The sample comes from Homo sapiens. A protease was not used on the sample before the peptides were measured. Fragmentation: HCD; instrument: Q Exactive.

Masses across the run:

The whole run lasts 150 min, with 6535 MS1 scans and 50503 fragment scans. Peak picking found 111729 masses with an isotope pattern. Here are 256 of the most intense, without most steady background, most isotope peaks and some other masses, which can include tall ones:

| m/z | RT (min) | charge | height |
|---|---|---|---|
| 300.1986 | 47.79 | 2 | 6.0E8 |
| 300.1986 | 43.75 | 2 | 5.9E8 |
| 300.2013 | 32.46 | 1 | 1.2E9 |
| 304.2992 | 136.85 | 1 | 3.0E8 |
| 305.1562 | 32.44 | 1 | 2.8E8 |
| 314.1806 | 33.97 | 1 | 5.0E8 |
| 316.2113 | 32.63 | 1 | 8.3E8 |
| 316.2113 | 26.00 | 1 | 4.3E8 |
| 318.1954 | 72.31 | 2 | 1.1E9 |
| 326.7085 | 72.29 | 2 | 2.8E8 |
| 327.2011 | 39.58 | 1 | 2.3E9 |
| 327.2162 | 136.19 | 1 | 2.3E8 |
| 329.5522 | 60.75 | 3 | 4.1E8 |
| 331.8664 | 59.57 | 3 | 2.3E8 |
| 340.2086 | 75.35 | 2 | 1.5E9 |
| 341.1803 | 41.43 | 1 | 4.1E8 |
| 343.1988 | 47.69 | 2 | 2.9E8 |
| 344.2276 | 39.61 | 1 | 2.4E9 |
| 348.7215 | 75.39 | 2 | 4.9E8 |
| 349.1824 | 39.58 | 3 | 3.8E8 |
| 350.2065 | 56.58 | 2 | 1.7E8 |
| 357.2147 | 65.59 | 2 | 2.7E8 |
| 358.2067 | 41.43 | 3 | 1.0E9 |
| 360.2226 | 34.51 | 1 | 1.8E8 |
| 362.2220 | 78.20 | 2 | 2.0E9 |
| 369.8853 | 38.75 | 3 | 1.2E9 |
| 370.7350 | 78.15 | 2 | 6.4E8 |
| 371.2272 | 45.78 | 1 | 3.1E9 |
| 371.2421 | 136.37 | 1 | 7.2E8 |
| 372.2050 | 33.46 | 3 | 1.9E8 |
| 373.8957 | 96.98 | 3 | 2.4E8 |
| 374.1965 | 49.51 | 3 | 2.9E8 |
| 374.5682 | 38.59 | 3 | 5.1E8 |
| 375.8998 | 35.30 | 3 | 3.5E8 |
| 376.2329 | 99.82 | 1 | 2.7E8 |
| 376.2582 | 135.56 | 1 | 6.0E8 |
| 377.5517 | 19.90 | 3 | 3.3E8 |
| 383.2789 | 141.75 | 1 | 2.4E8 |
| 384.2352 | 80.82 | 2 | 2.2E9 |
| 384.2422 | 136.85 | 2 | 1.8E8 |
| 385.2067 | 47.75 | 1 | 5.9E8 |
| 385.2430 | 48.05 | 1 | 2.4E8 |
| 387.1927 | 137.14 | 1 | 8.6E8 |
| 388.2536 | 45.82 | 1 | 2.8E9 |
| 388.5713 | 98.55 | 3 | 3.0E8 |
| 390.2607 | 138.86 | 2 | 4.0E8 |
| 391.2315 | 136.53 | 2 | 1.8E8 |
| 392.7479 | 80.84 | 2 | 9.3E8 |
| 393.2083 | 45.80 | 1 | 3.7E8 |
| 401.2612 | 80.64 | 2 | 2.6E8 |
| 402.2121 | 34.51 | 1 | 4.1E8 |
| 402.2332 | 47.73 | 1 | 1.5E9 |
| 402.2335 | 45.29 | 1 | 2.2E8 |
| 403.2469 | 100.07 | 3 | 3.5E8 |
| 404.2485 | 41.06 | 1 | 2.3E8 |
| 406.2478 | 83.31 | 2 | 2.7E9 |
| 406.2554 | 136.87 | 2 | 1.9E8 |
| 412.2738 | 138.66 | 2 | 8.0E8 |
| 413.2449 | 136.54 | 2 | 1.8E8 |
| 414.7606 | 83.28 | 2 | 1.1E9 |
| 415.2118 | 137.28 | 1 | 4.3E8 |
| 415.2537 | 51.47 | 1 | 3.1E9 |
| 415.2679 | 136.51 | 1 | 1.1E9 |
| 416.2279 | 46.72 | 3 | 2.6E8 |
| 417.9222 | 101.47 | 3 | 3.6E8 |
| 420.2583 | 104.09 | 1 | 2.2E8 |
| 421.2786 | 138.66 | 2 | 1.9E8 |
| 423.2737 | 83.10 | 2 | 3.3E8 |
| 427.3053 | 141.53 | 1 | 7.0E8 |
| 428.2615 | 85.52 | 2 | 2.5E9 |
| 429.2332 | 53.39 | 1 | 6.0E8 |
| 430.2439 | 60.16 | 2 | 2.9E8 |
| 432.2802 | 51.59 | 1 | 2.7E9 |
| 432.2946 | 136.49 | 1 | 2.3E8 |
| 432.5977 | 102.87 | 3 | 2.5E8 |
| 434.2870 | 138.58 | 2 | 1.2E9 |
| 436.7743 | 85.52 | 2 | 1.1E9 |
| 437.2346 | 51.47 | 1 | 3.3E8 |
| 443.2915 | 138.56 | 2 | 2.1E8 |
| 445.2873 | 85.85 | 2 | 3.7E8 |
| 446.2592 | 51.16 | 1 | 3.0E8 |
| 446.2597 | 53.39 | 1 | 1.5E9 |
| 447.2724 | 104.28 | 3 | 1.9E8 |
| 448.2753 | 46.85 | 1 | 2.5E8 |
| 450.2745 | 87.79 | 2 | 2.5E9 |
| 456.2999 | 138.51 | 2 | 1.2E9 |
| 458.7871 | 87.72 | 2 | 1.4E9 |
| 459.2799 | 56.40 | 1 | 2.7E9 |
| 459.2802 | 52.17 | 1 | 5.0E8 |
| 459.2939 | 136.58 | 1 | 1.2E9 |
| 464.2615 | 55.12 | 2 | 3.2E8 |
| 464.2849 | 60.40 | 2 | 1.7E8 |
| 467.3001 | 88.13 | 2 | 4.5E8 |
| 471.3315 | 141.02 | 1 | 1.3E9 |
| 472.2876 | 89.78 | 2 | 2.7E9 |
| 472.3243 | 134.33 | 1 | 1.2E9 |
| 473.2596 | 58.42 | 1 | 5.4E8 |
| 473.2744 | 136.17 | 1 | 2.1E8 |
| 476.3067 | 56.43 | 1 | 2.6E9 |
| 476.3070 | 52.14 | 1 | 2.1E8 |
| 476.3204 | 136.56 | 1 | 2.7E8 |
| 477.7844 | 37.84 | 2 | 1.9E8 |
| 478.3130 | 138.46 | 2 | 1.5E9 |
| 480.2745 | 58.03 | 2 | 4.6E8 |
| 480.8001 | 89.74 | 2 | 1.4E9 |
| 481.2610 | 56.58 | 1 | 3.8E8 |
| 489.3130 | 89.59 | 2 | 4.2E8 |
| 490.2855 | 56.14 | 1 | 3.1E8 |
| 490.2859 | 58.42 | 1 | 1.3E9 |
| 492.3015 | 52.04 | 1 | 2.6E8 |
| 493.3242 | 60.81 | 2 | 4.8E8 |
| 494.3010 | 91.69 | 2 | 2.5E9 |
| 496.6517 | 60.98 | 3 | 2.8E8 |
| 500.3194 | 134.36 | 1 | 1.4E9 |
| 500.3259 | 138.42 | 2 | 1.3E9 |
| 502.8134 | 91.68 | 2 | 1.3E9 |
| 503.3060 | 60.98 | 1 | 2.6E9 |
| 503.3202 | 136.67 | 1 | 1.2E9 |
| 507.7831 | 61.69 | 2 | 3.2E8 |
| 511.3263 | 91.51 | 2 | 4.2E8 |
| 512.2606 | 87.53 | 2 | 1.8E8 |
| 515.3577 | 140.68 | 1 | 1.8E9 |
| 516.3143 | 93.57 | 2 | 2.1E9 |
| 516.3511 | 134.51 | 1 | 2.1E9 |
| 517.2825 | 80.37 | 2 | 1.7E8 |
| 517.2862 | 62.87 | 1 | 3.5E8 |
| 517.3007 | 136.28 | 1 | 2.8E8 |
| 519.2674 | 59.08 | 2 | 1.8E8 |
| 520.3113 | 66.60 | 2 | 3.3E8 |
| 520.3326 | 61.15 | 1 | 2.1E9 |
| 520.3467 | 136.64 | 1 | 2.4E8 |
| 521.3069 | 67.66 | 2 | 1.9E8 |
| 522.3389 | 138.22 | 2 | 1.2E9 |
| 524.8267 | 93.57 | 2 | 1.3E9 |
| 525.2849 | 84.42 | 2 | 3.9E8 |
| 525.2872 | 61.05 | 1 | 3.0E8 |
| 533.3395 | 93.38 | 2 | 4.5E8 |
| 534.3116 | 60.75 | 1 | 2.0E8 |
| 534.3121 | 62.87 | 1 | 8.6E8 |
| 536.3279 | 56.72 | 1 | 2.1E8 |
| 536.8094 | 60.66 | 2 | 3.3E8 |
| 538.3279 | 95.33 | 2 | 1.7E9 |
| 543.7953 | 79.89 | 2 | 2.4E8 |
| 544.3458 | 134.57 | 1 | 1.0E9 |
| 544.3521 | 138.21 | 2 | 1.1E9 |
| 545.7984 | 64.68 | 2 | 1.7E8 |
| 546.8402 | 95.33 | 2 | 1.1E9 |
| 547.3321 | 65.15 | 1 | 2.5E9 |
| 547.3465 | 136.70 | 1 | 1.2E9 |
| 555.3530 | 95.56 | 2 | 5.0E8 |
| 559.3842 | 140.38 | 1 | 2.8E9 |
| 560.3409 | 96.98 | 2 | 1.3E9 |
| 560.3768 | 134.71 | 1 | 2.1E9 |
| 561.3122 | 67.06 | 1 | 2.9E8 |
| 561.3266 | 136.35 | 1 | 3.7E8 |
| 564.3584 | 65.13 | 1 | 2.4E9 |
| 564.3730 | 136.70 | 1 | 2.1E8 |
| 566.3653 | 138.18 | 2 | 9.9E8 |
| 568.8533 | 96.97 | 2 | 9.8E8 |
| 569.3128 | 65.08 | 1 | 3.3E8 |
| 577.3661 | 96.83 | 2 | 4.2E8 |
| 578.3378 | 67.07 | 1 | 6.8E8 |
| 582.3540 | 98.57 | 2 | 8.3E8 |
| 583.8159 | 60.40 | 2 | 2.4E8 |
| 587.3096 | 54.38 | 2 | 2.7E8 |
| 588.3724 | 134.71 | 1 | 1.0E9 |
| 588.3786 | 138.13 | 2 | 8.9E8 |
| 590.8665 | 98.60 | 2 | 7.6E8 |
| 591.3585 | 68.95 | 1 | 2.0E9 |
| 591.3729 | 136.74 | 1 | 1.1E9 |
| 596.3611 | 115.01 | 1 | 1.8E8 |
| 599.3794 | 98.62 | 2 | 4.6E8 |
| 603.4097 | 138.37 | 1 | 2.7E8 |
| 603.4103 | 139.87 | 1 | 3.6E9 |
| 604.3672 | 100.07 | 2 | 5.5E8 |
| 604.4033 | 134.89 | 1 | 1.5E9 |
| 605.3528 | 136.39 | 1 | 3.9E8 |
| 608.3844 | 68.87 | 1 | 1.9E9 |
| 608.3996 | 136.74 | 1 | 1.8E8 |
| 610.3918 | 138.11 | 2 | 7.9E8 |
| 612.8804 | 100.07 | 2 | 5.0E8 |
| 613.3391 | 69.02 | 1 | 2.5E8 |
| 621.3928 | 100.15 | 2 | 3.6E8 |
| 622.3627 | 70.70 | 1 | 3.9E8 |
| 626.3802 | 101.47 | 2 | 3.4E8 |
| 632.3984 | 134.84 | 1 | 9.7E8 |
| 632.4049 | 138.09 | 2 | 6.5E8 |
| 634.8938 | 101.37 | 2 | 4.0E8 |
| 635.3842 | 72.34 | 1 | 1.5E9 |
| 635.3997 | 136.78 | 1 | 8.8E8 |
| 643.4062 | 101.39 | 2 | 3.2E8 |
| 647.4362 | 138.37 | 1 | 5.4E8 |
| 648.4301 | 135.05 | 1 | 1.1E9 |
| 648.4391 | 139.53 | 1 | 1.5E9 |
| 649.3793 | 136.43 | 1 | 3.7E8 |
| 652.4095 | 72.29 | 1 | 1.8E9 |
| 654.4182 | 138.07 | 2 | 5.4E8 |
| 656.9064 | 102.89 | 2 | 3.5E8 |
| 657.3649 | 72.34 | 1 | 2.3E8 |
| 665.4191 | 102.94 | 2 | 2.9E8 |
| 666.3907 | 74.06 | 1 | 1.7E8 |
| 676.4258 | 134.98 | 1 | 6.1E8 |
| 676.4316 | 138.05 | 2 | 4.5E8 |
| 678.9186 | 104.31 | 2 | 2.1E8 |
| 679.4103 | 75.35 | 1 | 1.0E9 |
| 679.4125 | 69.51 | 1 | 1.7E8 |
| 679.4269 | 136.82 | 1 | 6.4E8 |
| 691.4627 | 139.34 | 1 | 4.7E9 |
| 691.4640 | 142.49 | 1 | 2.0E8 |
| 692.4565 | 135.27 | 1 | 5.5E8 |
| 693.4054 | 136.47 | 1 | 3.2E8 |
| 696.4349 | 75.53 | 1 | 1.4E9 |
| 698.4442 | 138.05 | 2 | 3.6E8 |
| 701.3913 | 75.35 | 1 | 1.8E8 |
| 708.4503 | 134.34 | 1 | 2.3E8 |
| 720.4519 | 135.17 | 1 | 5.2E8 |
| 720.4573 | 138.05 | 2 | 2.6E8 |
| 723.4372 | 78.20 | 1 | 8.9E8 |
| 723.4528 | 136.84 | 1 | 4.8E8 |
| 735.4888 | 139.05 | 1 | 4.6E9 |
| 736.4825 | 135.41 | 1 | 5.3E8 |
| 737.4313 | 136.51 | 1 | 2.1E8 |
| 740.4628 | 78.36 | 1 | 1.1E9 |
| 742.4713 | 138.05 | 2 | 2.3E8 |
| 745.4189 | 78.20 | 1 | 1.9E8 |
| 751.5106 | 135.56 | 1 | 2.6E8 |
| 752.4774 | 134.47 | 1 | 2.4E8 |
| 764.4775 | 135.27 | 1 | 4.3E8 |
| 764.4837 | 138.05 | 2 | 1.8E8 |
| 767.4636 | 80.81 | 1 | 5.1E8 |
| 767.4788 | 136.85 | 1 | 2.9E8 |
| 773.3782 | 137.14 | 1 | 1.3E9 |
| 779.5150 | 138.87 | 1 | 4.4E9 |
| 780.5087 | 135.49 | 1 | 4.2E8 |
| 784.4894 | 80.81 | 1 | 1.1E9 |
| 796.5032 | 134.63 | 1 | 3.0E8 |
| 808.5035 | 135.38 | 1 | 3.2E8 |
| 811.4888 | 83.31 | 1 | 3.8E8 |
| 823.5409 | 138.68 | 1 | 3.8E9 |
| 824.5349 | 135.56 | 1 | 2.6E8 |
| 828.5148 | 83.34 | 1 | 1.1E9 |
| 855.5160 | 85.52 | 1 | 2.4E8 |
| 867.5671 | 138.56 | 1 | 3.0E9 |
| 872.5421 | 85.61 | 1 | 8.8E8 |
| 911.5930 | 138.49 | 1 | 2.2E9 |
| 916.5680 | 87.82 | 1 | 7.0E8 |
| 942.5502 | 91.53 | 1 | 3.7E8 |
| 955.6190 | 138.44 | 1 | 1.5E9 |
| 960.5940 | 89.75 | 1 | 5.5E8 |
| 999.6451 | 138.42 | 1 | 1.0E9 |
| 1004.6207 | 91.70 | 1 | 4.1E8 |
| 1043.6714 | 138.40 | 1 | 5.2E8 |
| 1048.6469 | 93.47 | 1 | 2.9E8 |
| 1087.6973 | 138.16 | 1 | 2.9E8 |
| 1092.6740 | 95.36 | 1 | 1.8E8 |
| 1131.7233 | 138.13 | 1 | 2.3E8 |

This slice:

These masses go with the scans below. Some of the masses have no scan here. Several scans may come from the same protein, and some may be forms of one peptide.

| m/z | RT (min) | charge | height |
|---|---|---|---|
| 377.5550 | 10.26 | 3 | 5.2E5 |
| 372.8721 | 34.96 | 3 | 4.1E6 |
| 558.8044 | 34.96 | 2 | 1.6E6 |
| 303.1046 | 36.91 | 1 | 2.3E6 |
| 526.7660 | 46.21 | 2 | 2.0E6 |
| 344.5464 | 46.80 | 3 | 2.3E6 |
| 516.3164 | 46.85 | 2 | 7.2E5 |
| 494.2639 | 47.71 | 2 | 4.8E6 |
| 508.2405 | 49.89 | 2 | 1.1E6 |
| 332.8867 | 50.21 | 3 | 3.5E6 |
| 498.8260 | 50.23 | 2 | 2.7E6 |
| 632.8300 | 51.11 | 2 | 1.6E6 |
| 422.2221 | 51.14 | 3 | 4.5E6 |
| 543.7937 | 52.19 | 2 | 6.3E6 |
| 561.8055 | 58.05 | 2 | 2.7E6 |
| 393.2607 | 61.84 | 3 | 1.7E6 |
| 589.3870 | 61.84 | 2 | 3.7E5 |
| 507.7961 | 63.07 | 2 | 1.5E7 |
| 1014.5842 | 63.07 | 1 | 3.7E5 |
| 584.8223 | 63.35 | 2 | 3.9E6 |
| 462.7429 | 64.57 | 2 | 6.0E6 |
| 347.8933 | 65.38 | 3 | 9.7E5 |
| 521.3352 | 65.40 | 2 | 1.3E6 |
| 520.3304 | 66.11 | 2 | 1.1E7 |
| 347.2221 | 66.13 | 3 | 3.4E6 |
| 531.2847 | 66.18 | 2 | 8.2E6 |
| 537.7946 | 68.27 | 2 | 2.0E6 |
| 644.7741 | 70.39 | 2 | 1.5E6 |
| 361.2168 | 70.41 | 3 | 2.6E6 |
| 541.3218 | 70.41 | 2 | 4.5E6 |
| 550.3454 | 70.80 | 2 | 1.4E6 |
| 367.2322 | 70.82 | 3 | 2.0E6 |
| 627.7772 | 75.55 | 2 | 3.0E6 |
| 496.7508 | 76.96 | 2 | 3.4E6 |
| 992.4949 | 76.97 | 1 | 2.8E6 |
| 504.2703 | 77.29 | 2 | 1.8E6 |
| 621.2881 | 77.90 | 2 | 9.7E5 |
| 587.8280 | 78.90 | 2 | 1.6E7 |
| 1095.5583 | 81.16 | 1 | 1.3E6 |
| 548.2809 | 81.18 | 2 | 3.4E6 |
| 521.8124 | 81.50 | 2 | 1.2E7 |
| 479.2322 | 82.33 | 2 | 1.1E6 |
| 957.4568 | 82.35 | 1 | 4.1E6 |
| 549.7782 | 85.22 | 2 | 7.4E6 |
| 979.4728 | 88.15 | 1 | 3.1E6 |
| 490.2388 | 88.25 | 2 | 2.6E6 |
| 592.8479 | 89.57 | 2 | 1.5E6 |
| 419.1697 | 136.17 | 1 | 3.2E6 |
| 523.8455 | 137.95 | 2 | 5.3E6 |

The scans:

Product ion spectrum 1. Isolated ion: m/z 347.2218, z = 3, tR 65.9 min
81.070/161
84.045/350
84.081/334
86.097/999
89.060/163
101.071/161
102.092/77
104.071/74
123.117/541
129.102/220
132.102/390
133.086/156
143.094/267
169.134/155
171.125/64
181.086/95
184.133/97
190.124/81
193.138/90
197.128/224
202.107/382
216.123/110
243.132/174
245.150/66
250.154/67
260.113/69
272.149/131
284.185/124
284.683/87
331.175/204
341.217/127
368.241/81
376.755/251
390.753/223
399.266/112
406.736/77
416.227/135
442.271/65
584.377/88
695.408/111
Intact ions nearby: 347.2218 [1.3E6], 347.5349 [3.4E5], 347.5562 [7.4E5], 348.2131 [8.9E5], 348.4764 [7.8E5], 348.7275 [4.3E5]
Fragment assignments:
mz,ion
132.102,y1
584.377,b5
341.217,b6(2+)
390.753,b7(2+)
243.132,y2-17
84.045,Imm-Q-17
84.081,Imm-K-17
86.097,Imm-L/I
101.071,Imm-Q
Top hit: KDVKLPVQL
Assignment confidence: secure

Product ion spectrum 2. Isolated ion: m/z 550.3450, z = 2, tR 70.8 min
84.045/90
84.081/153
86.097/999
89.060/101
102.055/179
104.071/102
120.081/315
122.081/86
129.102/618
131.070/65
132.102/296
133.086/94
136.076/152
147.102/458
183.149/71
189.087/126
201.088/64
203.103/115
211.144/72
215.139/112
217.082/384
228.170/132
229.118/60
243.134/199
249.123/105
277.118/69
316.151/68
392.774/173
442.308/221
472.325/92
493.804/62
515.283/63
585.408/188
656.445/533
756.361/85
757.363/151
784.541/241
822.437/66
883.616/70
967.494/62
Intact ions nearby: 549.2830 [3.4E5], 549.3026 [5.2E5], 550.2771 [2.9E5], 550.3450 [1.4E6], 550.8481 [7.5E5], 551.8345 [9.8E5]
Fragment assignments:
mz,ion
132.102,y1
472.325,y4
585.408,y5
656.445,y6
784.541,y7
392.774,y7(2+)
883.616,y8
442.308,y8(2+)
217.082,b2
316.151,b3
515.283,b5
189.087,a2
228.170,internal VK
229.118,internal EV
84.045,Imm-E-18
84.081,Imm-K-17
86.097,Imm-L/I
102.055,Imm-E
Top hit: SEVKALIRAL
Assignment confidence: secure

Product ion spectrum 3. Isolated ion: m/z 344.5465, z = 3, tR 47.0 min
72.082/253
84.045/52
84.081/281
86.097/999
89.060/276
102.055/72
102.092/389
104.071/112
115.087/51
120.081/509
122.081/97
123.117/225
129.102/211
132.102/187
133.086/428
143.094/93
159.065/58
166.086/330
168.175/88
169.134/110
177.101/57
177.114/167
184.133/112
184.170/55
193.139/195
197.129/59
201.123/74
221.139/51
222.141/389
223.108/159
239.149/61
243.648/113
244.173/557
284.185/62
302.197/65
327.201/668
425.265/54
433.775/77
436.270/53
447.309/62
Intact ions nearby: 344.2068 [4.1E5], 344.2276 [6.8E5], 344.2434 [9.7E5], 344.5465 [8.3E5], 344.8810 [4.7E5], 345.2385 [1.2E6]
Fragment assignments:
mz,ion
166.086,y1
223.108,y2
433.775,b8(2+)
425.265,b8-17(2+)
72.082,Imm-V
84.081,Imm-K-17
86.097,Imm-L/I
120.081,Imm-F
Top hit: KDKKLPVGF
Assignment confidence: probable

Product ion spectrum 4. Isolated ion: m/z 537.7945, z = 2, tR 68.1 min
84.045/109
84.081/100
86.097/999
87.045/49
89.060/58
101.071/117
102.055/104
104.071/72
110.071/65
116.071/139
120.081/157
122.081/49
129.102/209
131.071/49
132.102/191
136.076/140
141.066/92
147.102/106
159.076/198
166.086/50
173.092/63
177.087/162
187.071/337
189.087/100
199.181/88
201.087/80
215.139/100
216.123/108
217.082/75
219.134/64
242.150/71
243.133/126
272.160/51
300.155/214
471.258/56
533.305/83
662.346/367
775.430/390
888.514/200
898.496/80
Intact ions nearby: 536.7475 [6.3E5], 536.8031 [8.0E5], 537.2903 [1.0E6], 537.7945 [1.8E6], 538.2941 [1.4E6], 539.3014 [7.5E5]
Fragment assignments:
mz,ion
177.087,y2
533.305,y5
662.346,y6
775.430,y7
888.514,y8
187.071,b2
300.155,b3
898.496,b8
159.076,a2
272.160,a3
215.139,internal EL-28
243.133,internal EL
84.045,Imm-E-18
86.097,Imm-L/I
102.055,Imm-E
Top hit: GELLERLSSA
Assignment confidence: secure

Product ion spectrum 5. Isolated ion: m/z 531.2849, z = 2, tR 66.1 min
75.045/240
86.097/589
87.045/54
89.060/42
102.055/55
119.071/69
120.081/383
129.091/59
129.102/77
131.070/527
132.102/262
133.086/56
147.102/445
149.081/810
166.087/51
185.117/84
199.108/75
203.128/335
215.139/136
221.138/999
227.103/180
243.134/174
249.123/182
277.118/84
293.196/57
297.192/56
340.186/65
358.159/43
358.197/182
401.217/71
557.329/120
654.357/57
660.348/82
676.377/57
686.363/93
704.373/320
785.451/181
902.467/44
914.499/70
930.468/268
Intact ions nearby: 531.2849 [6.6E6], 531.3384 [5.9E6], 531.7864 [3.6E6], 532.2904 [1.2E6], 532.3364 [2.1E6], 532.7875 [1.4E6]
Fragment assignments:
mz,ion
132.102,y1
358.197,y3
785.451,y7
914.499,y8
277.118,b2
704.373,b6
401.217,b7(2+)
930.468,b8
243.134,y2-18
340.186,y3-18
686.363,b6-18
249.123,a2
676.377,a6
902.467,a8
86.097,Imm-L/I
102.055,Imm-E
120.081,Imm-F
Top hit: FEGRITPEL
Assignment confidence: secure

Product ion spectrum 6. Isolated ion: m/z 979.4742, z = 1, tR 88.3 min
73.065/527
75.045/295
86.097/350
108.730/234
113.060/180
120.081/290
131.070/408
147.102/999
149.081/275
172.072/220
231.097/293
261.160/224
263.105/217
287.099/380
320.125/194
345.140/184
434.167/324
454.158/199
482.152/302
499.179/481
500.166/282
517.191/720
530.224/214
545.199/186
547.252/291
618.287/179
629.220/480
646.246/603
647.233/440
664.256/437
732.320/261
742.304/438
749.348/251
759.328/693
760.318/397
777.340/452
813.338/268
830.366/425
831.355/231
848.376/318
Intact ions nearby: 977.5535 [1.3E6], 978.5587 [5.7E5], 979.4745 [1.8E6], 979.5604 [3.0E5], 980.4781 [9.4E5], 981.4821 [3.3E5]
Fragment assignments:
mz,ion
231.097,b2
345.140,b3
517.191,b5
664.256,b6
777.340,b7
848.376,b8
499.179,b5-18
500.166,b5-17
646.246,b6-18
647.233,b6-17
759.328,b7-18
760.318,b7-17
830.366,b8-18
831.355,b8-17
749.348,a7
172.072,internal NG
261.160,internal FL
263.105,internal DF
287.099,internal NGD
320.125,internal GDF
434.167,internal NGDF
86.097,Imm-L/I
120.081,Imm-F
Top hit: TENGDFLAL
Assignment confidence: secure

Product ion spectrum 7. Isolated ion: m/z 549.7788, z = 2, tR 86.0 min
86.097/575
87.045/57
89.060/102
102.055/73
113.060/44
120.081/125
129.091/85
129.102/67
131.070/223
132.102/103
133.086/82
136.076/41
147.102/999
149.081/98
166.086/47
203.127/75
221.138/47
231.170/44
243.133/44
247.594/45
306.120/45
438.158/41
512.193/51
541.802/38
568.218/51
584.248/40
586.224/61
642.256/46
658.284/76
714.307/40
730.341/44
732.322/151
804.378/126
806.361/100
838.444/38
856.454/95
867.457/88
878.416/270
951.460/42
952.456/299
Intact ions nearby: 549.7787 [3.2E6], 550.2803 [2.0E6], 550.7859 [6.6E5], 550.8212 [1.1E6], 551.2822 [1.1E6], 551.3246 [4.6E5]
Fragment assignments: nothing assigned
Top hit: no reliable match

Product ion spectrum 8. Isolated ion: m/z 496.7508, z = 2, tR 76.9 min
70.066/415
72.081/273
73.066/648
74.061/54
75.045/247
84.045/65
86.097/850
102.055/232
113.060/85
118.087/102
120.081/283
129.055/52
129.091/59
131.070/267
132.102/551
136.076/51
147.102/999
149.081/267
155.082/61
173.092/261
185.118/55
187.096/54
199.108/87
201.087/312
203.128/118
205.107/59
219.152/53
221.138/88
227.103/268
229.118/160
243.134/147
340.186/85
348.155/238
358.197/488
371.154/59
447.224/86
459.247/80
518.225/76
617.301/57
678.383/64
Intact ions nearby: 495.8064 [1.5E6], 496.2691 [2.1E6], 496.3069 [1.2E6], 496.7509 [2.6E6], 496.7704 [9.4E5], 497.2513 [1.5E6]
Fragment assignments:
mz,ion
132.102,y1
358.197,y3
459.247,y4
201.087,b2
348.155,b3
447.224,b4
243.134,y2-18
340.186,y3-18
173.092,a2
199.108,internal TP
227.103,internal PE
70.066,Imm-P
72.081,Imm-V
74.061,Imm-T
84.045,Imm-E-18
86.097,Imm-L/I
102.055,Imm-E
120.081,Imm-F
Top hit: AEFVSTPEL
Assignment confidence: secure

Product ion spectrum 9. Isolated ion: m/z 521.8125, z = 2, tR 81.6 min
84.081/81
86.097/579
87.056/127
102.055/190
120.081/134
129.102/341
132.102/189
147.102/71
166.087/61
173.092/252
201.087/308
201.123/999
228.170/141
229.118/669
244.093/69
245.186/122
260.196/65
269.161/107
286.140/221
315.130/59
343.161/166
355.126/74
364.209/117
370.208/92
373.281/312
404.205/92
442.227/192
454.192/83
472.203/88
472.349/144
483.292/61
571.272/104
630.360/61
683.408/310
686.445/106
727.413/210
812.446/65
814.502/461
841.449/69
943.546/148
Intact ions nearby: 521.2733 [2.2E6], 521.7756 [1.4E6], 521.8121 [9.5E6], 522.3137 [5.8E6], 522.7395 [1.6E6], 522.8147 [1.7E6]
Fragment assignments:
mz,ion
132.102,y1
245.186,y2
373.281,y3
472.349,y4
686.445,y6
814.502,y8
943.546,y9
229.118,b2
286.140,b3
472.203,b5
571.272,b6
454.192,b5-18
201.123,a2
228.170,internal VK
244.093,internal GAD
343.161,internal GADV
84.081,Imm-K-17
86.097,Imm-L/I
102.055,Imm-E
Top hit: VEGADVVKLL
Assignment confidence: secure
Likely co-fragmented peptide: AENPFLTHL, 2+, precursor 521.27. Ions: b2 201.087, y2 269.161, b3 315.130, y3 370.208, y4 483.292, y5 630.360, y6 727.413

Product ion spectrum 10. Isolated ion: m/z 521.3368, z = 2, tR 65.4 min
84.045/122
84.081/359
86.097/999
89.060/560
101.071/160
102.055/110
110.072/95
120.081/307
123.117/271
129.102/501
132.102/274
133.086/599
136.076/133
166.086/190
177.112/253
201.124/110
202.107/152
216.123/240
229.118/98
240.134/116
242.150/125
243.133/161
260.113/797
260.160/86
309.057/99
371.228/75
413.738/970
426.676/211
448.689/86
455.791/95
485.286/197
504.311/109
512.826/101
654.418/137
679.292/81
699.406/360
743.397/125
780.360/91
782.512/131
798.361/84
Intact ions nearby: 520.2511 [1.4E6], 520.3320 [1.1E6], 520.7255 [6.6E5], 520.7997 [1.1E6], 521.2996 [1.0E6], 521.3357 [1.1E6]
Fragment assignments:
mz,ion
132.102,y1
260.160,y2
371.228,b3
654.418,b6
782.512,b7
455.791,b8(2+)
242.150,y2-18
243.133,y2-17
240.134,b2-18
512.826,p-17(2+)
84.045,Imm-E-18
84.081,Imm-K-17
86.097,Imm-L/I
101.071,Imm-Q
102.055,Imm-E
Top hit: KEIGLLKQL
Assignment confidence: probable
Other contenders: KEALIVKQL (outside chance)

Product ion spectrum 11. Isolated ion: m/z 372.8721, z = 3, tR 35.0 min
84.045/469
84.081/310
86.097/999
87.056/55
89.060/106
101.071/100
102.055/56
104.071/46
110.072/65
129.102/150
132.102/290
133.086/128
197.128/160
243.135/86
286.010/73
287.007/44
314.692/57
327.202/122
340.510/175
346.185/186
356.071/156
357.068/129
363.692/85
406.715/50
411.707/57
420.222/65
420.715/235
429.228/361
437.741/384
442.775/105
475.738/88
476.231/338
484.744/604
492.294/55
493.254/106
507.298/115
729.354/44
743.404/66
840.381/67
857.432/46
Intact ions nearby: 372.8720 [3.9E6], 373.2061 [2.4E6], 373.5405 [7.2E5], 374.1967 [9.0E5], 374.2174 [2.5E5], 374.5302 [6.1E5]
Fragment assignments:
mz,ion
132.102,y1
314.692,b5(2+)
743.404,b6
857.432,b7
429.228,b7(2+)
493.254,b8(2+)
243.135,y2-17
363.692,b6-17(2+)
420.222,b7-18(2+)
420.715,b7-17(2+)
484.744,b8-17(2+)
84.045,Imm-E-18
84.081,Imm-K-17
86.097,Imm-L/I
87.056,Imm-N
101.071,Imm-Q
102.055,Imm-E
Top hit: KERTLDNQL
Assignment confidence: probable

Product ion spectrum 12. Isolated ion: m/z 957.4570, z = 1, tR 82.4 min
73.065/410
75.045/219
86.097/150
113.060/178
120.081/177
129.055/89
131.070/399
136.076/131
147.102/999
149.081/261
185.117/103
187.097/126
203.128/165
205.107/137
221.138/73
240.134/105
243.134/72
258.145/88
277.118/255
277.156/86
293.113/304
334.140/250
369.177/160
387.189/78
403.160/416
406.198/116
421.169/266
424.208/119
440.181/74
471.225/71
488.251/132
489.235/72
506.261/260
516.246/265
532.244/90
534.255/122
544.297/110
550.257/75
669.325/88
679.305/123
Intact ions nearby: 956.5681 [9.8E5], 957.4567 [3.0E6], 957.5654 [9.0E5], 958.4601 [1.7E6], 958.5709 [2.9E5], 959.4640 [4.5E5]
Fragment assignments:
mz,ion
424.208,y3
277.118,b2
334.140,b3
421.169,b4
534.255,b5
243.134,y2-18
406.198,y3-18
403.160,b4-18
516.246,b5-18
679.305,b6-18
506.261,a5
240.134,internal GSI-18
258.145,internal GSI
387.189,internal EGSI
86.097,Imm-L/I
120.081,Imm-F
136.076,Imm-Y
Top hit: FEGSIYEI
Assignment confidence: probable

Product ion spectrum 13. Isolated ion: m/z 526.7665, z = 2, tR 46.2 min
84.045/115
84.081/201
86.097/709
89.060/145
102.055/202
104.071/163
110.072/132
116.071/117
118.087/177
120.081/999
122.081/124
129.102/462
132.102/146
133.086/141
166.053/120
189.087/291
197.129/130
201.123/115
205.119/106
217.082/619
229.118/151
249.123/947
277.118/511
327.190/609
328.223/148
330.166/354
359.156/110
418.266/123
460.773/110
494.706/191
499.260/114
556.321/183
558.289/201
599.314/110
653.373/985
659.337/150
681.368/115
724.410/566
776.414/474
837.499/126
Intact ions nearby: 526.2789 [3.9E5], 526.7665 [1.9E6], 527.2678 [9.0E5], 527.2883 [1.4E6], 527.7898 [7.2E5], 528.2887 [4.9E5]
Fragment assignments:
mz,ion
118.087,y1
418.266,y4
776.414,y8
277.118,b2
201.123,y2-18
249.123,a2
359.156,internal SGDV
84.045,Imm-E-18
84.081,Imm-K-17
102.055,Imm-E
120.081,Imm-F
Top hit: FESGDVKATV
Assignment confidence: probable

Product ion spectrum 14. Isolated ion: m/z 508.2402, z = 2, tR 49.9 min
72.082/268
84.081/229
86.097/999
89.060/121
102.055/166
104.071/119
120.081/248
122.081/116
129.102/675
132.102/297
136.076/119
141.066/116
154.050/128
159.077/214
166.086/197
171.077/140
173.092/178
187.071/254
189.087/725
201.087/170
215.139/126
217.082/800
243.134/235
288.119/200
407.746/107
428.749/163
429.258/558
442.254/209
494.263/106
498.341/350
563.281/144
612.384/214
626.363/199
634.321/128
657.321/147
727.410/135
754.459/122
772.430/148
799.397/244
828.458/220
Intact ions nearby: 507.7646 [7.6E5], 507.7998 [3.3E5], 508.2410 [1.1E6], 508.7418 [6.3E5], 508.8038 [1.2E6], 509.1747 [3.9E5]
Fragment assignments:
mz,ion
166.086,y1
494.263,y4
657.321,y5
799.397,y7
217.082,b2
288.119,b3
189.087,a2
84.081,Imm-K-17
102.055,Imm-E
120.081,Imm-F
136.076,Imm-Y
Top hit: SEAAYKEAF
Assignment confidence: secure
Likely co-fragmented peptide: GETDNPRLL, 2+, precursor 507.76. Ions: y1 132.102, b2 187.071, y4 498.341, y5 612.384, y6 727.410, y7 828.458

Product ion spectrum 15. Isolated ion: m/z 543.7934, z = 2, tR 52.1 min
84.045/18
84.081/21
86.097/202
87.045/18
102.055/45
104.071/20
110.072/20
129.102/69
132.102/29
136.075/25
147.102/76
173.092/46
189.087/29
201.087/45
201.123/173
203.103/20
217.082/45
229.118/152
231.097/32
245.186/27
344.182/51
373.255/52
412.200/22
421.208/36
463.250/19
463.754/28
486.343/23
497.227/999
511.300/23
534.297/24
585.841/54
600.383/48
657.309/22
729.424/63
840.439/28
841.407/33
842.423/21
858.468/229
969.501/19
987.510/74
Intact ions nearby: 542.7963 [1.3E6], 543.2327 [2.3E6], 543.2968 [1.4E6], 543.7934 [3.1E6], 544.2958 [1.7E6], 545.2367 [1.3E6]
Fragment assignments:
mz,ion
373.255,y3
486.343,y4
600.383,y5
729.424,y6
858.468,y7
987.510,y8
229.118,b2
969.501,b8
201.123,a2
84.045,Imm-E-18
86.097,Imm-L/I
102.055,Imm-E
Top hit: VEEENIRVV
Assignment confidence: secure

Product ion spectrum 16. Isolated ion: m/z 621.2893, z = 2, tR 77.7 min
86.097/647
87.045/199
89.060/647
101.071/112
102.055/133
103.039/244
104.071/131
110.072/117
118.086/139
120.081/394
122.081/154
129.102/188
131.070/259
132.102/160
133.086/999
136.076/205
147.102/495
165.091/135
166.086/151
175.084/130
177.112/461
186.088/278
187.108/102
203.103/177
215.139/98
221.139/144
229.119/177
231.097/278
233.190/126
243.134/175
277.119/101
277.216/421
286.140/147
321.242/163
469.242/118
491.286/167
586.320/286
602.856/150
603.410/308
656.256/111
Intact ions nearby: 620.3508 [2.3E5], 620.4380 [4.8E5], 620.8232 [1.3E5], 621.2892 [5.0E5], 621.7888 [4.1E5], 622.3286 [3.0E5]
Fragment assignments:
mz,ion
118.086,y1
586.320,y6
231.097,b2
656.256,b5
229.119,y2-17
286.140,y3-17
203.103,a2
101.071,Imm-Q
102.055,Imm-E
120.081,Imm-F
136.076,Imm-Y
Top hit: TEFDYPSVGQV
Assignment confidence: probable

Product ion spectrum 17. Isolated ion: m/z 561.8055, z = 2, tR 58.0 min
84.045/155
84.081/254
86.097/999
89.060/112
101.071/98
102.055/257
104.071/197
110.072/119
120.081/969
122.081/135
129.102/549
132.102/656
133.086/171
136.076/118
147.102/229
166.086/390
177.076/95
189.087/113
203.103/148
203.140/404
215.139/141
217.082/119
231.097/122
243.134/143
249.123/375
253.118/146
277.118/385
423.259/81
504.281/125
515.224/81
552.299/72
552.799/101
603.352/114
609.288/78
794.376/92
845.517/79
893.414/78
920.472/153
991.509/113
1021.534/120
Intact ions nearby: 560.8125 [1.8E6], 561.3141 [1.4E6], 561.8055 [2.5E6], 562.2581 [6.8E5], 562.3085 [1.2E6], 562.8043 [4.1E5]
Fragment assignments:
mz,ion
132.102,y1
203.140,y2
277.118,b2
504.281,b4
603.352,b5
920.472,b8
991.509,b9
249.123,a2
552.799,p-18(2+)
189.087,internal TS
217.082,internal SE
84.045,Imm-E-18
84.081,Imm-K-17
86.097,Imm-L/I
102.055,Imm-E
120.081,Imm-F
Top hit: FEKVVTSEAL
Assignment confidence: secure

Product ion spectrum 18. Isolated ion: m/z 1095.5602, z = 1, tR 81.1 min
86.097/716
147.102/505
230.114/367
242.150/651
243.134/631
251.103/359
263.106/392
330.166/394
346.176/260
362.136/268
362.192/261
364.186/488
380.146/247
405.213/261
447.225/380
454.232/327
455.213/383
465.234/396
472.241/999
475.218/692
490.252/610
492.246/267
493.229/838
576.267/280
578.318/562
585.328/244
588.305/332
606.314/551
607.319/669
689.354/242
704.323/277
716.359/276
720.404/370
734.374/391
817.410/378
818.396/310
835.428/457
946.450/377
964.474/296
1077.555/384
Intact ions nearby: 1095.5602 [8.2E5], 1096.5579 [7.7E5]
Fragment assignments:
mz,ion
362.192,y3
490.252,y4
243.134,b2
330.166,b3
493.229,b4
606.314,b5
734.374,b6
835.428,b7
964.474,b8
472.241,y4-18
585.328,y5-18
475.218,b4-18
588.305,b5-18
716.359,b6-18
817.410,b7-18
818.396,b7-17
946.450,b8-18
465.234,a4
578.318,a5
1077.555,p-18
230.114,internal QT
242.150,internal LQ
251.103,internal SY
346.176,internal SYL-18
362.136,internal ESY-18
364.186,internal SYL
380.146,internal ESY
405.213,internal YLQ
492.246,internal SYLQ
86.097,Imm-L/I
Top hit: LESYLQTEL
Assignment confidence: secure

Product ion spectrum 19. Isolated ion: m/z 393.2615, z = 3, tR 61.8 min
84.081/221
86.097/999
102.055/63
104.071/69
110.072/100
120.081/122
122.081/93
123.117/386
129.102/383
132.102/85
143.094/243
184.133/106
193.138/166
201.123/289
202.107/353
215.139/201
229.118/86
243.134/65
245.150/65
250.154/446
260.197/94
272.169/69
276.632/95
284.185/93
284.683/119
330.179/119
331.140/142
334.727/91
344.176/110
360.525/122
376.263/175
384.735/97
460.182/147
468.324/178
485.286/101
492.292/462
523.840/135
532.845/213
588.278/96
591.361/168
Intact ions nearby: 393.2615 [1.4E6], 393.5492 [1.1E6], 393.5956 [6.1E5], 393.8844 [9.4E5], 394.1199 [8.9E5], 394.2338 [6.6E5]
Fragment assignments:
mz,ion
132.102,y1
260.197,y2
376.263,y6(2+)
468.324,y8(2+)
532.845,y9(2+)
243.134,b2
523.840,b9(2+)
215.139,a2
84.081,Imm-K-17
86.097,Imm-L/I
102.055,Imm-E
110.072,Imm-H
Top hit: LEAIHIIKKL
Assignment confidence: secure

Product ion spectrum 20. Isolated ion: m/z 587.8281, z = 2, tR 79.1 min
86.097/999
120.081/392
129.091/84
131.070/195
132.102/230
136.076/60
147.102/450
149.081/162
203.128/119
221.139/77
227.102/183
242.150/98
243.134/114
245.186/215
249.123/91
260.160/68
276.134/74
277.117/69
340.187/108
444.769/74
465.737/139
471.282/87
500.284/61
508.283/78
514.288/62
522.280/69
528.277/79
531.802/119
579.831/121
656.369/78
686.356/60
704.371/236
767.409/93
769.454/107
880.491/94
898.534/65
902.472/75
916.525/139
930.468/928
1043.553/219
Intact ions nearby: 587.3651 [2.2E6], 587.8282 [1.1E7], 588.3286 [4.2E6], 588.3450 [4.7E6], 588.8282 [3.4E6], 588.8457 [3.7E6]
Relative to scan 5, this peptide measures about 113.09 Da heavier. The peaks in common include scan 5's b2, b6, b8 and y1. Moved by the same mass: that scan's y3 to 471.282 (y4 here), y7 to 898.534 (y8 here).
Fragment assignments:
mz,ion
132.102,y1
245.186,y2
471.282,y4
898.534,y8
514.288,y9(2+)
277.117,b2
704.371,b6
930.468,b8
465.737,b8(2+)
1043.553,b9
522.280,b9(2+)
686.356,b6-18
249.123,a2
902.472,a8
227.102,internal PE
243.134,internal EL
340.187,internal PEL
86.097,Imm-L/I
120.081,Imm-F
Top hit: FEGRITPELL
Assignment confidence: secure
Likely co-fragmented peptide: RELEKLFQL, 2+, precursor 588.34. Ions: y2 260.160, b4 528.277, b5 656.369, b6 769.454, b7 916.525

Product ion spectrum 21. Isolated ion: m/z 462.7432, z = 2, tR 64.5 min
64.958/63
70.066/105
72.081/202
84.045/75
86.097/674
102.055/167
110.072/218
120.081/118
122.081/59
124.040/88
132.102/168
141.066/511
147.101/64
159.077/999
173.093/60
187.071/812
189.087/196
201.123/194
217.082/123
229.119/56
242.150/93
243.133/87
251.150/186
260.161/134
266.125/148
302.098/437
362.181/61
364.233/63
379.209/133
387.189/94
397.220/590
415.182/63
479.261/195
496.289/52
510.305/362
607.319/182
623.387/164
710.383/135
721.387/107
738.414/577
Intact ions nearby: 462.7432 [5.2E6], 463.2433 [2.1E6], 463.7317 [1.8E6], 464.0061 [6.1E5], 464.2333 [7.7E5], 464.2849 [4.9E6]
Fragment assignments:
mz,ion
132.102,y1
260.161,y2
397.220,y3
510.305,y4
623.387,y5
738.414,y6
187.071,b2
302.098,b3
415.182,b4
242.150,y2-18
243.133,y2-17
379.209,y3-18
721.387,y6-17
159.077,a2
387.189,a4
201.123,internal DI-28
229.119,internal DI
251.150,internal IH
266.125,internal HQ
364.233,internal IIH
479.261,internal DIIH
84.045,Imm-E-18
86.097,Imm-L/I
102.055,Imm-E
110.072,Imm-H
Top hit: GEDIIHQL
Assignment confidence: secure

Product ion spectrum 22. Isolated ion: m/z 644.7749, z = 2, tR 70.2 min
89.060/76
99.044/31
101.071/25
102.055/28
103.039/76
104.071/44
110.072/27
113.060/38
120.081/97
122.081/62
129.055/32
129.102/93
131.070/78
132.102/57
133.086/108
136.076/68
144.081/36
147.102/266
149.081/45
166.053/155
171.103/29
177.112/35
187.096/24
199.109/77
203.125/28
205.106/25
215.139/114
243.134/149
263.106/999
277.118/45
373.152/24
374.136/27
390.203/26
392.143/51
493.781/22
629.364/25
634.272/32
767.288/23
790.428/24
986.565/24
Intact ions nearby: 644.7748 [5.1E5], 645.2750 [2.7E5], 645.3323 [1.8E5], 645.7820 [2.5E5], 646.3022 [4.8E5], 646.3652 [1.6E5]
Fragment assignments:
mz,ion
166.053,y1
263.106,y2
243.134,b2
390.203,b3
634.272,b5
199.109,y2-64
373.152,y3-18
374.136,y3-17
215.139,a2
277.118,internal EF
392.143,internal FED
101.071,Imm-Q
102.055,Imm-E
120.081,Imm-F
136.076,Imm-Y
Top hit: IEFEDYTQPM[Oxidation]
Assignment confidence: secure

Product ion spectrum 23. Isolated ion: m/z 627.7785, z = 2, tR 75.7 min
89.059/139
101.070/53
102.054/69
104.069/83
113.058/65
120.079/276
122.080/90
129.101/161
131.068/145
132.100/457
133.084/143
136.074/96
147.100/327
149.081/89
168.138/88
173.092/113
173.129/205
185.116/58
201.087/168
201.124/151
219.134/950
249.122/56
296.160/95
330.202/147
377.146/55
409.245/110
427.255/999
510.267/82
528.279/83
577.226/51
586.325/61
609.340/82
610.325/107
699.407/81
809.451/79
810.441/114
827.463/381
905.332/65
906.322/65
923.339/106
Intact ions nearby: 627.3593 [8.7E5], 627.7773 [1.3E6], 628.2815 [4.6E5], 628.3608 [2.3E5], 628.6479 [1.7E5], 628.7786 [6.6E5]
Fragment assignments:
mz,ion
132.100,y1
219.134,y2
201.087,b2
577.226,b5
923.339,b9
201.124,y2-18
905.332,b9-18
173.092,a2
377.146,internal FND
102.054,Imm-E
120.079,Imm-F
Top hit: AEFNDSDSGISL
Assignment confidence: probable

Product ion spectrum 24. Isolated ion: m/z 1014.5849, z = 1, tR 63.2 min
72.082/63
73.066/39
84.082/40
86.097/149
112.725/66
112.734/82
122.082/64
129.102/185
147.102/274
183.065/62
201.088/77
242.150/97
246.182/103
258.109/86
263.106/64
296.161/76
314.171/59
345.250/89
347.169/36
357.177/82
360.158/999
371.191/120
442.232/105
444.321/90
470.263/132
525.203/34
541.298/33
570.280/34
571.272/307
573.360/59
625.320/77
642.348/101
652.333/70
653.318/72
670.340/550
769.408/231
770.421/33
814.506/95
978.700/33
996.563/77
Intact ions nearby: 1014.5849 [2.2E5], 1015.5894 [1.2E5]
Fragment assignments:
mz,ion
246.182,y2
345.250,y3
444.321,y4
573.360,y5
814.506,y7
201.088,b2
314.171,b3
442.232,b4
571.272,b5
670.340,b6
769.408,b7
652.333,b6-18
653.318,b6-17
642.348,a6
996.563,p-18
242.150,internal LQ
258.109,internal QE
357.177,internal QEV
371.191,internal ELQ
470.263,internal LQEV
72.082,Imm-V
84.082,Imm-K-17
86.097,Imm-L/I
Top hit: AELQEVVKV
Assignment confidence: secure

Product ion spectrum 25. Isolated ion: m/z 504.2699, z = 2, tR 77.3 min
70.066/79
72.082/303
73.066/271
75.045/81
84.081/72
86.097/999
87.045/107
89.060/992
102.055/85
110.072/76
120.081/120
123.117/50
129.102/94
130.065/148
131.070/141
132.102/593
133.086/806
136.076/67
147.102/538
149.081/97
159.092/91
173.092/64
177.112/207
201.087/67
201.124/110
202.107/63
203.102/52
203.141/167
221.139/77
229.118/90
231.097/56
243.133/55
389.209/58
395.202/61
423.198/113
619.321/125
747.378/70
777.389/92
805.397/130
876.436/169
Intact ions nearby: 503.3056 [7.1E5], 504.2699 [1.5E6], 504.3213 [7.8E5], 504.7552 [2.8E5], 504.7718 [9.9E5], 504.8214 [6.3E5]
Fragment assignments:
mz,ion
132.102,y1
203.141,y2
229.118,b2
423.198,b4
619.321,b6
805.397,b7
876.436,b8
201.124,a2
395.202,a4
70.066,Imm-P
72.082,Imm-V
86.097,Imm-L/I
102.055,Imm-E
110.072,Imm-H
159.092,Imm-W
Top hit: VEGHPVWAL
Assignment confidence: secure

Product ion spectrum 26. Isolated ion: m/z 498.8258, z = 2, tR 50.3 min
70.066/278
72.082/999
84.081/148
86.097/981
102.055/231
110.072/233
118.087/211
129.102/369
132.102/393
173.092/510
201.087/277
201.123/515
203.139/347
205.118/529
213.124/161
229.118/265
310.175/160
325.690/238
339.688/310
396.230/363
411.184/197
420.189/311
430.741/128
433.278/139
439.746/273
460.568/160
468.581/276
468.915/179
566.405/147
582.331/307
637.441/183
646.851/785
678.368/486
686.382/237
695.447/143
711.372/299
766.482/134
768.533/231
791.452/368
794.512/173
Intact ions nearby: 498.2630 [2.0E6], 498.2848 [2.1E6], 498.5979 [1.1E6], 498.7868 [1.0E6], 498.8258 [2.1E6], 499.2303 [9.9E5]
Fragment assignments:
mz,ion
132.102,y1
203.139,y2
768.533,y7
229.118,b2
695.447,b6
794.512,b7
433.278,b8(2+)
201.123,a2
70.066,Imm-P
72.082,Imm-V
84.081,Imm-K-17
86.097,Imm-L/I
102.055,Imm-E
Top hit: VEKKPLVAL
Assignment confidence: secure

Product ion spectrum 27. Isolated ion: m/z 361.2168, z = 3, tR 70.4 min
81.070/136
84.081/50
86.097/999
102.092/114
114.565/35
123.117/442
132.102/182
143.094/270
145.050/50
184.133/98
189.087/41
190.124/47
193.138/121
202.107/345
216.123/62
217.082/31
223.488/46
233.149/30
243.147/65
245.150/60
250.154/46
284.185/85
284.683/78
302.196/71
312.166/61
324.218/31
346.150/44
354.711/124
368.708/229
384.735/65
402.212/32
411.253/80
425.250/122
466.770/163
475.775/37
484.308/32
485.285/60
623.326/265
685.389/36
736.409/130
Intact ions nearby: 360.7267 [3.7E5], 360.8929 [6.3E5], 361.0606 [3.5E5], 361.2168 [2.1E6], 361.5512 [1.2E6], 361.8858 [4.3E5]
Fragment assignments:
mz,ion
132.102,y1
233.149,y2
217.082,b2
623.326,b5
312.166,b5(2+)
736.409,b6
368.708,b6(2+)
425.250,b7(2+)
475.775,b8(2+)
466.770,b8-18(2+)
189.087,a2
86.097,Imm-L/I
Top hit: SEIRHLLTL
Assignment confidence: secure

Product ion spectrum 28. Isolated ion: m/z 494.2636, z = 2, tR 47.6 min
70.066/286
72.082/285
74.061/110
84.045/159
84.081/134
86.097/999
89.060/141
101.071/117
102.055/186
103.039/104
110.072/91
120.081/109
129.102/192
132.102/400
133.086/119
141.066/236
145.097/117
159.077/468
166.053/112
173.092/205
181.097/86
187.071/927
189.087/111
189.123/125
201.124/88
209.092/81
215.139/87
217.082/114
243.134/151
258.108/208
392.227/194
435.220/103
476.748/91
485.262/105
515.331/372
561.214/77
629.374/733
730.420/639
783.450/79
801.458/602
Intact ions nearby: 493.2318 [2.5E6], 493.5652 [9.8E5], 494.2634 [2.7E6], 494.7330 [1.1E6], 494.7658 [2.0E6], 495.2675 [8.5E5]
Fragment assignments:
mz,ion
132.102,y1
189.123,y2
515.331,y5
629.374,y6
730.420,y7
801.458,y8
187.071,b2
258.108,b3
783.450,y8-18
392.227,y8-18(2+)
159.077,a2
485.262,p-18(2+)
145.097,internal AT-28
173.092,internal AT
74.061,Imm-T
84.045,Imm-E-18
86.097,Imm-L/I
102.055,Imm-E
Top hit: GEATNGRLGL
Assignment confidence: secure

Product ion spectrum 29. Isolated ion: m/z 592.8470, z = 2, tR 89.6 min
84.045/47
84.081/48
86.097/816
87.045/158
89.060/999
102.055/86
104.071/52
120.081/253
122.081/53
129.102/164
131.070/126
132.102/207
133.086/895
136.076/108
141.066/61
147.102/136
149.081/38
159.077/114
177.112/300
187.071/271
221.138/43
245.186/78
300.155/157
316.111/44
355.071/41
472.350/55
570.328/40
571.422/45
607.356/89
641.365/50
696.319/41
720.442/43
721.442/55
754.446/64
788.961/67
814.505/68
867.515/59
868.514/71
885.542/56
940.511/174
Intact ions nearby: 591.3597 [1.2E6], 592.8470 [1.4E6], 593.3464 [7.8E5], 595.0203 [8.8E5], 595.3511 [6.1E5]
Fragment assignments:
mz,ion
132.102,y1
245.186,y2
472.350,y4
571.422,y5
814.505,y7
885.542,y8
187.071,b2
300.155,b3
940.511,b9
868.514,y8-17
696.319,b7-17
159.077,a2
84.045,Imm-E-18
84.081,Imm-K-17
86.097,Imm-L/I
102.055,Imm-E
Top hit: GELANEVKVLL
Assignment confidence: secure

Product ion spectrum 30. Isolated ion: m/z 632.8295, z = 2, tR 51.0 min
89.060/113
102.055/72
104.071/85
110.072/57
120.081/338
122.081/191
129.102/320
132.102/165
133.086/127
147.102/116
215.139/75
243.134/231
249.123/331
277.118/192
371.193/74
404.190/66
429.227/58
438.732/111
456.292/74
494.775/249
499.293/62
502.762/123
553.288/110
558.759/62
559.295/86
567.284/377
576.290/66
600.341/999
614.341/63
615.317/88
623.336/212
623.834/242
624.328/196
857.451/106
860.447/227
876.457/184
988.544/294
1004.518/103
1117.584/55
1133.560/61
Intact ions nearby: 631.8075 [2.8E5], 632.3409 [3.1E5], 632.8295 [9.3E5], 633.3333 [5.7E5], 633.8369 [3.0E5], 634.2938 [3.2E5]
Fragment assignments:
mz,ion
132.102,y1
860.447,y7
988.544,y8
494.775,y8(2+)
1117.584,y9
559.295,y9(2+)
277.118,b2
876.457,b7
438.732,b7(2+)
1004.518,b8
502.762,b8(2+)
1133.560,b9
567.284,b9(2+)
243.134,y2-18
371.193,y3-18
249.123,a2
102.055,Imm-E
120.081,Imm-F
Top hit: FEKSRLDQEL
Assignment confidence: secure

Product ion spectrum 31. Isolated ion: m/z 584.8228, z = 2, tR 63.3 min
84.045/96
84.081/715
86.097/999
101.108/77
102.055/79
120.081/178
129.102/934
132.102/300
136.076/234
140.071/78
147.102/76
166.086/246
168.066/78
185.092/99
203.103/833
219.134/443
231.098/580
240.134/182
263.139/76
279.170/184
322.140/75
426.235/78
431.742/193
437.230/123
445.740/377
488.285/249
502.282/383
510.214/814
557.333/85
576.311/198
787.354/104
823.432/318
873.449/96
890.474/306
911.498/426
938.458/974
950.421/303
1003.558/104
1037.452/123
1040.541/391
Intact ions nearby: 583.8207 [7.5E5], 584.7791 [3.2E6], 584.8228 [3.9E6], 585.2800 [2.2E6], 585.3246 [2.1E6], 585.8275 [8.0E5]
Fragment assignments:
mz,ion
166.086,y1
279.170,y2
911.498,y7
1040.541,y8
890.474,b7
445.740,b7(2+)
1003.558,b8
502.282,b8(2+)
240.134,b2-18
873.449,b7-17
437.230,b7-17(2+)
101.108,a1
576.311,p-17(2+)
84.045,Imm-E-18
84.081,Imm-K-17
86.097,Imm-L/I
102.055,Imm-E
120.081,Imm-F
136.076,Imm-Y
Top hit: KEYERAIIF
Assignment confidence: favoured
Other contenders: KETLRDFIF (outside chance)
Likely co-fragmented peptide: TEDGDRLYSL, 2+, precursor 584.78. Ions: y1 132.102, y2 219.134, b2 231.098, b7 787.354, y7 823.432, y8 938.458, b8 950.421, b9 1037.452

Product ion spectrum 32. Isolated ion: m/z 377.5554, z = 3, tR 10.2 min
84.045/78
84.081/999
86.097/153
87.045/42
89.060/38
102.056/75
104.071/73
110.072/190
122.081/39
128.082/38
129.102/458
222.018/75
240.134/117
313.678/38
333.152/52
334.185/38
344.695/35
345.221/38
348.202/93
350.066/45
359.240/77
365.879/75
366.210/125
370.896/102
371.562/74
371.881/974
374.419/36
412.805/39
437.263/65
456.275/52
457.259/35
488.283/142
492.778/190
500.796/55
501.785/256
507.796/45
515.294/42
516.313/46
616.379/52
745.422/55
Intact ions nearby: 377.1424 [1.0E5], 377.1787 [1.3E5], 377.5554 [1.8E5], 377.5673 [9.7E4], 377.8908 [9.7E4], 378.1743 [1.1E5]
Fragment assignments:
mz,ion
359.240,y3
488.283,y4
616.379,y5
745.422,y6
437.263,y7(2+)
501.785,y8(2+)
492.778,y8-18(2+)
240.134,b2-18
313.678,b5-17(2+)
371.881,p-17(3+)
84.045,Imm-E-18
84.081,Imm-K-17
86.097,Imm-L/I
102.056,Imm-E
Top hit: KEKEKELRA
Assignment confidence: secure

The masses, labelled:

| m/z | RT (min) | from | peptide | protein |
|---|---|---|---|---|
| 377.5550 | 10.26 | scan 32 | KEKEKELRA | DHX15 |
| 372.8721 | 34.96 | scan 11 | KERTLDNQL | ITGB7 |
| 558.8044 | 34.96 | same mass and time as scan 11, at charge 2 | KERTLDNQL | ITGB7 |
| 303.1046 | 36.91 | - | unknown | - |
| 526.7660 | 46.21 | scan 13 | FESGDVKATV | COMMD4 |
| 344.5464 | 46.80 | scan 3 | KDKKLPVGF | HK1 |
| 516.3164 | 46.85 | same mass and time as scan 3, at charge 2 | KDKKLPVGF | HK1 |
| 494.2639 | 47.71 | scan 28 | GEATNGRLGL | HERC2 |
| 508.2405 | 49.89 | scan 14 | SEAAYKEAF | YWHAH |
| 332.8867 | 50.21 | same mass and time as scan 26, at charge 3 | VEKKPLVAL | TDRD7 |
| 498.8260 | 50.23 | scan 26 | VEKKPLVAL | TDRD7 |
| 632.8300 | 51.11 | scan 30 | FEKSRLDQEL | RPS9 |
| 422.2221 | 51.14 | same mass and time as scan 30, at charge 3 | FEKSRLDQEL | RPS9 |
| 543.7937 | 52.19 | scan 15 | VEEENIRVV | WDR75 |
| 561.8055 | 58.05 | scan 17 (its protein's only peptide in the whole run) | FEKVVTSEAL | ARFRP1 (rests on one peptide) |
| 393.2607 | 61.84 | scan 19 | LEAIHIIKKL | CCT2 |
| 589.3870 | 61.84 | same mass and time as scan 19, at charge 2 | LEAIHIIKKL | CCT2 |
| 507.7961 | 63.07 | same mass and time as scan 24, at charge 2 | AELQEVVKV | CDC5L |
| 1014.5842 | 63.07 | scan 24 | AELQEVVKV | CDC5L |
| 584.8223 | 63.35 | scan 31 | KEYERAIIF (uncertain) | STOM, if the peptide is right |
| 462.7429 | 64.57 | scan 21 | GEDIIHQL | WDR75 |
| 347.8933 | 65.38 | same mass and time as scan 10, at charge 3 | KEIGLLKQL | NEK6 |
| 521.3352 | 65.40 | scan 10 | KEIGLLKQL | NEK6 |
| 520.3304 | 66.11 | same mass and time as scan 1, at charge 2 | KDVKLPVQL | STOM |
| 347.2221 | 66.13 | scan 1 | KDVKLPVQL | STOM |
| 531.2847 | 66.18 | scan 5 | FEGRITPEL | HK1 |
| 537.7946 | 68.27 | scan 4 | GELLERLSSA | ZW10 |
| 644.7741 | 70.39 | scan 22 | IEFEDYTQPM[Oxidation] | FNBP1 |
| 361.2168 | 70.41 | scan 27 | SEIRHLLTL | UTP3 |
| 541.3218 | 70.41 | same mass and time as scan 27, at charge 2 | SEIRHLLTL | UTP3 |
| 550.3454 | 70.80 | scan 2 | SEVKALIRAL | ZW10 |
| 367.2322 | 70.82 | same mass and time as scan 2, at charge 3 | SEVKALIRAL | ZW10 |
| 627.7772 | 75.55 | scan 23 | AEFNDSDSGISL | NFE2L2 |
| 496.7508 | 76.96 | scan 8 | AEFVSTPEL | GRHPR |
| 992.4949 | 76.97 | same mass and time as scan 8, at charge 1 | AEFVSTPEL | GRHPR |
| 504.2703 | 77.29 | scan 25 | VEGHPVWAL | NUP93 |
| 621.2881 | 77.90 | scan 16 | TEFDYPSVGQV | ITGB7 |
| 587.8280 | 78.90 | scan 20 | FEGRITPELL | HK1 |
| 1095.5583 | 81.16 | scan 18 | LESYLQTEL | ZW10 |
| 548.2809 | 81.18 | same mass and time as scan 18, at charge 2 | LESYLQTEL | ZW10 |
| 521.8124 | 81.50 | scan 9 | VEGADVVKLL | HK1 |
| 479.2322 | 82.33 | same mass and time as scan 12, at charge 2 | FEGSIYEI | THEMIS2 |
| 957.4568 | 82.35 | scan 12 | FEGSIYEI | THEMIS2 |
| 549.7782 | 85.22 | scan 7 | unknown | - |
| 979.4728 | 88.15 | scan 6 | TENGDFLAL | HK1 |
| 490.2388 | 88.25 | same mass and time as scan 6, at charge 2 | TENGDFLAL | HK1 |
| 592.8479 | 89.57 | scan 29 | GELANEVKVLL | MYH9 |
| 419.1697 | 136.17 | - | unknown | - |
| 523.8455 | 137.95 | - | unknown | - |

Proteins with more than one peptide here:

- Scans 2, 4 and 18: 3 peptides of Centromere/kinetochore protein zw10 homolog (ZW10, O43264). These scans cover residues 198-206, 598-607 and 755-764 of its 779 residues.
- Scans 3, 5, 6, 9 and 20: 5 peptides of Hexokinase-1 (HK1, P19367). These scans cover residues 144-152, 180-189, 320-329 and 523-531 of its 917 residues.
- Scans 11 and 16: 2 peptides of Integrin beta-7 (ITGB7, P26010). These scans cover residues 323-333 and 689-697 of its 798 residues.
- Scans 15 and 21: 2 peptides of WD repeat-containing protein 75 (WDR75, Q8IWA0). These scans cover residues 2-10 and 801-808 of its 830 residues.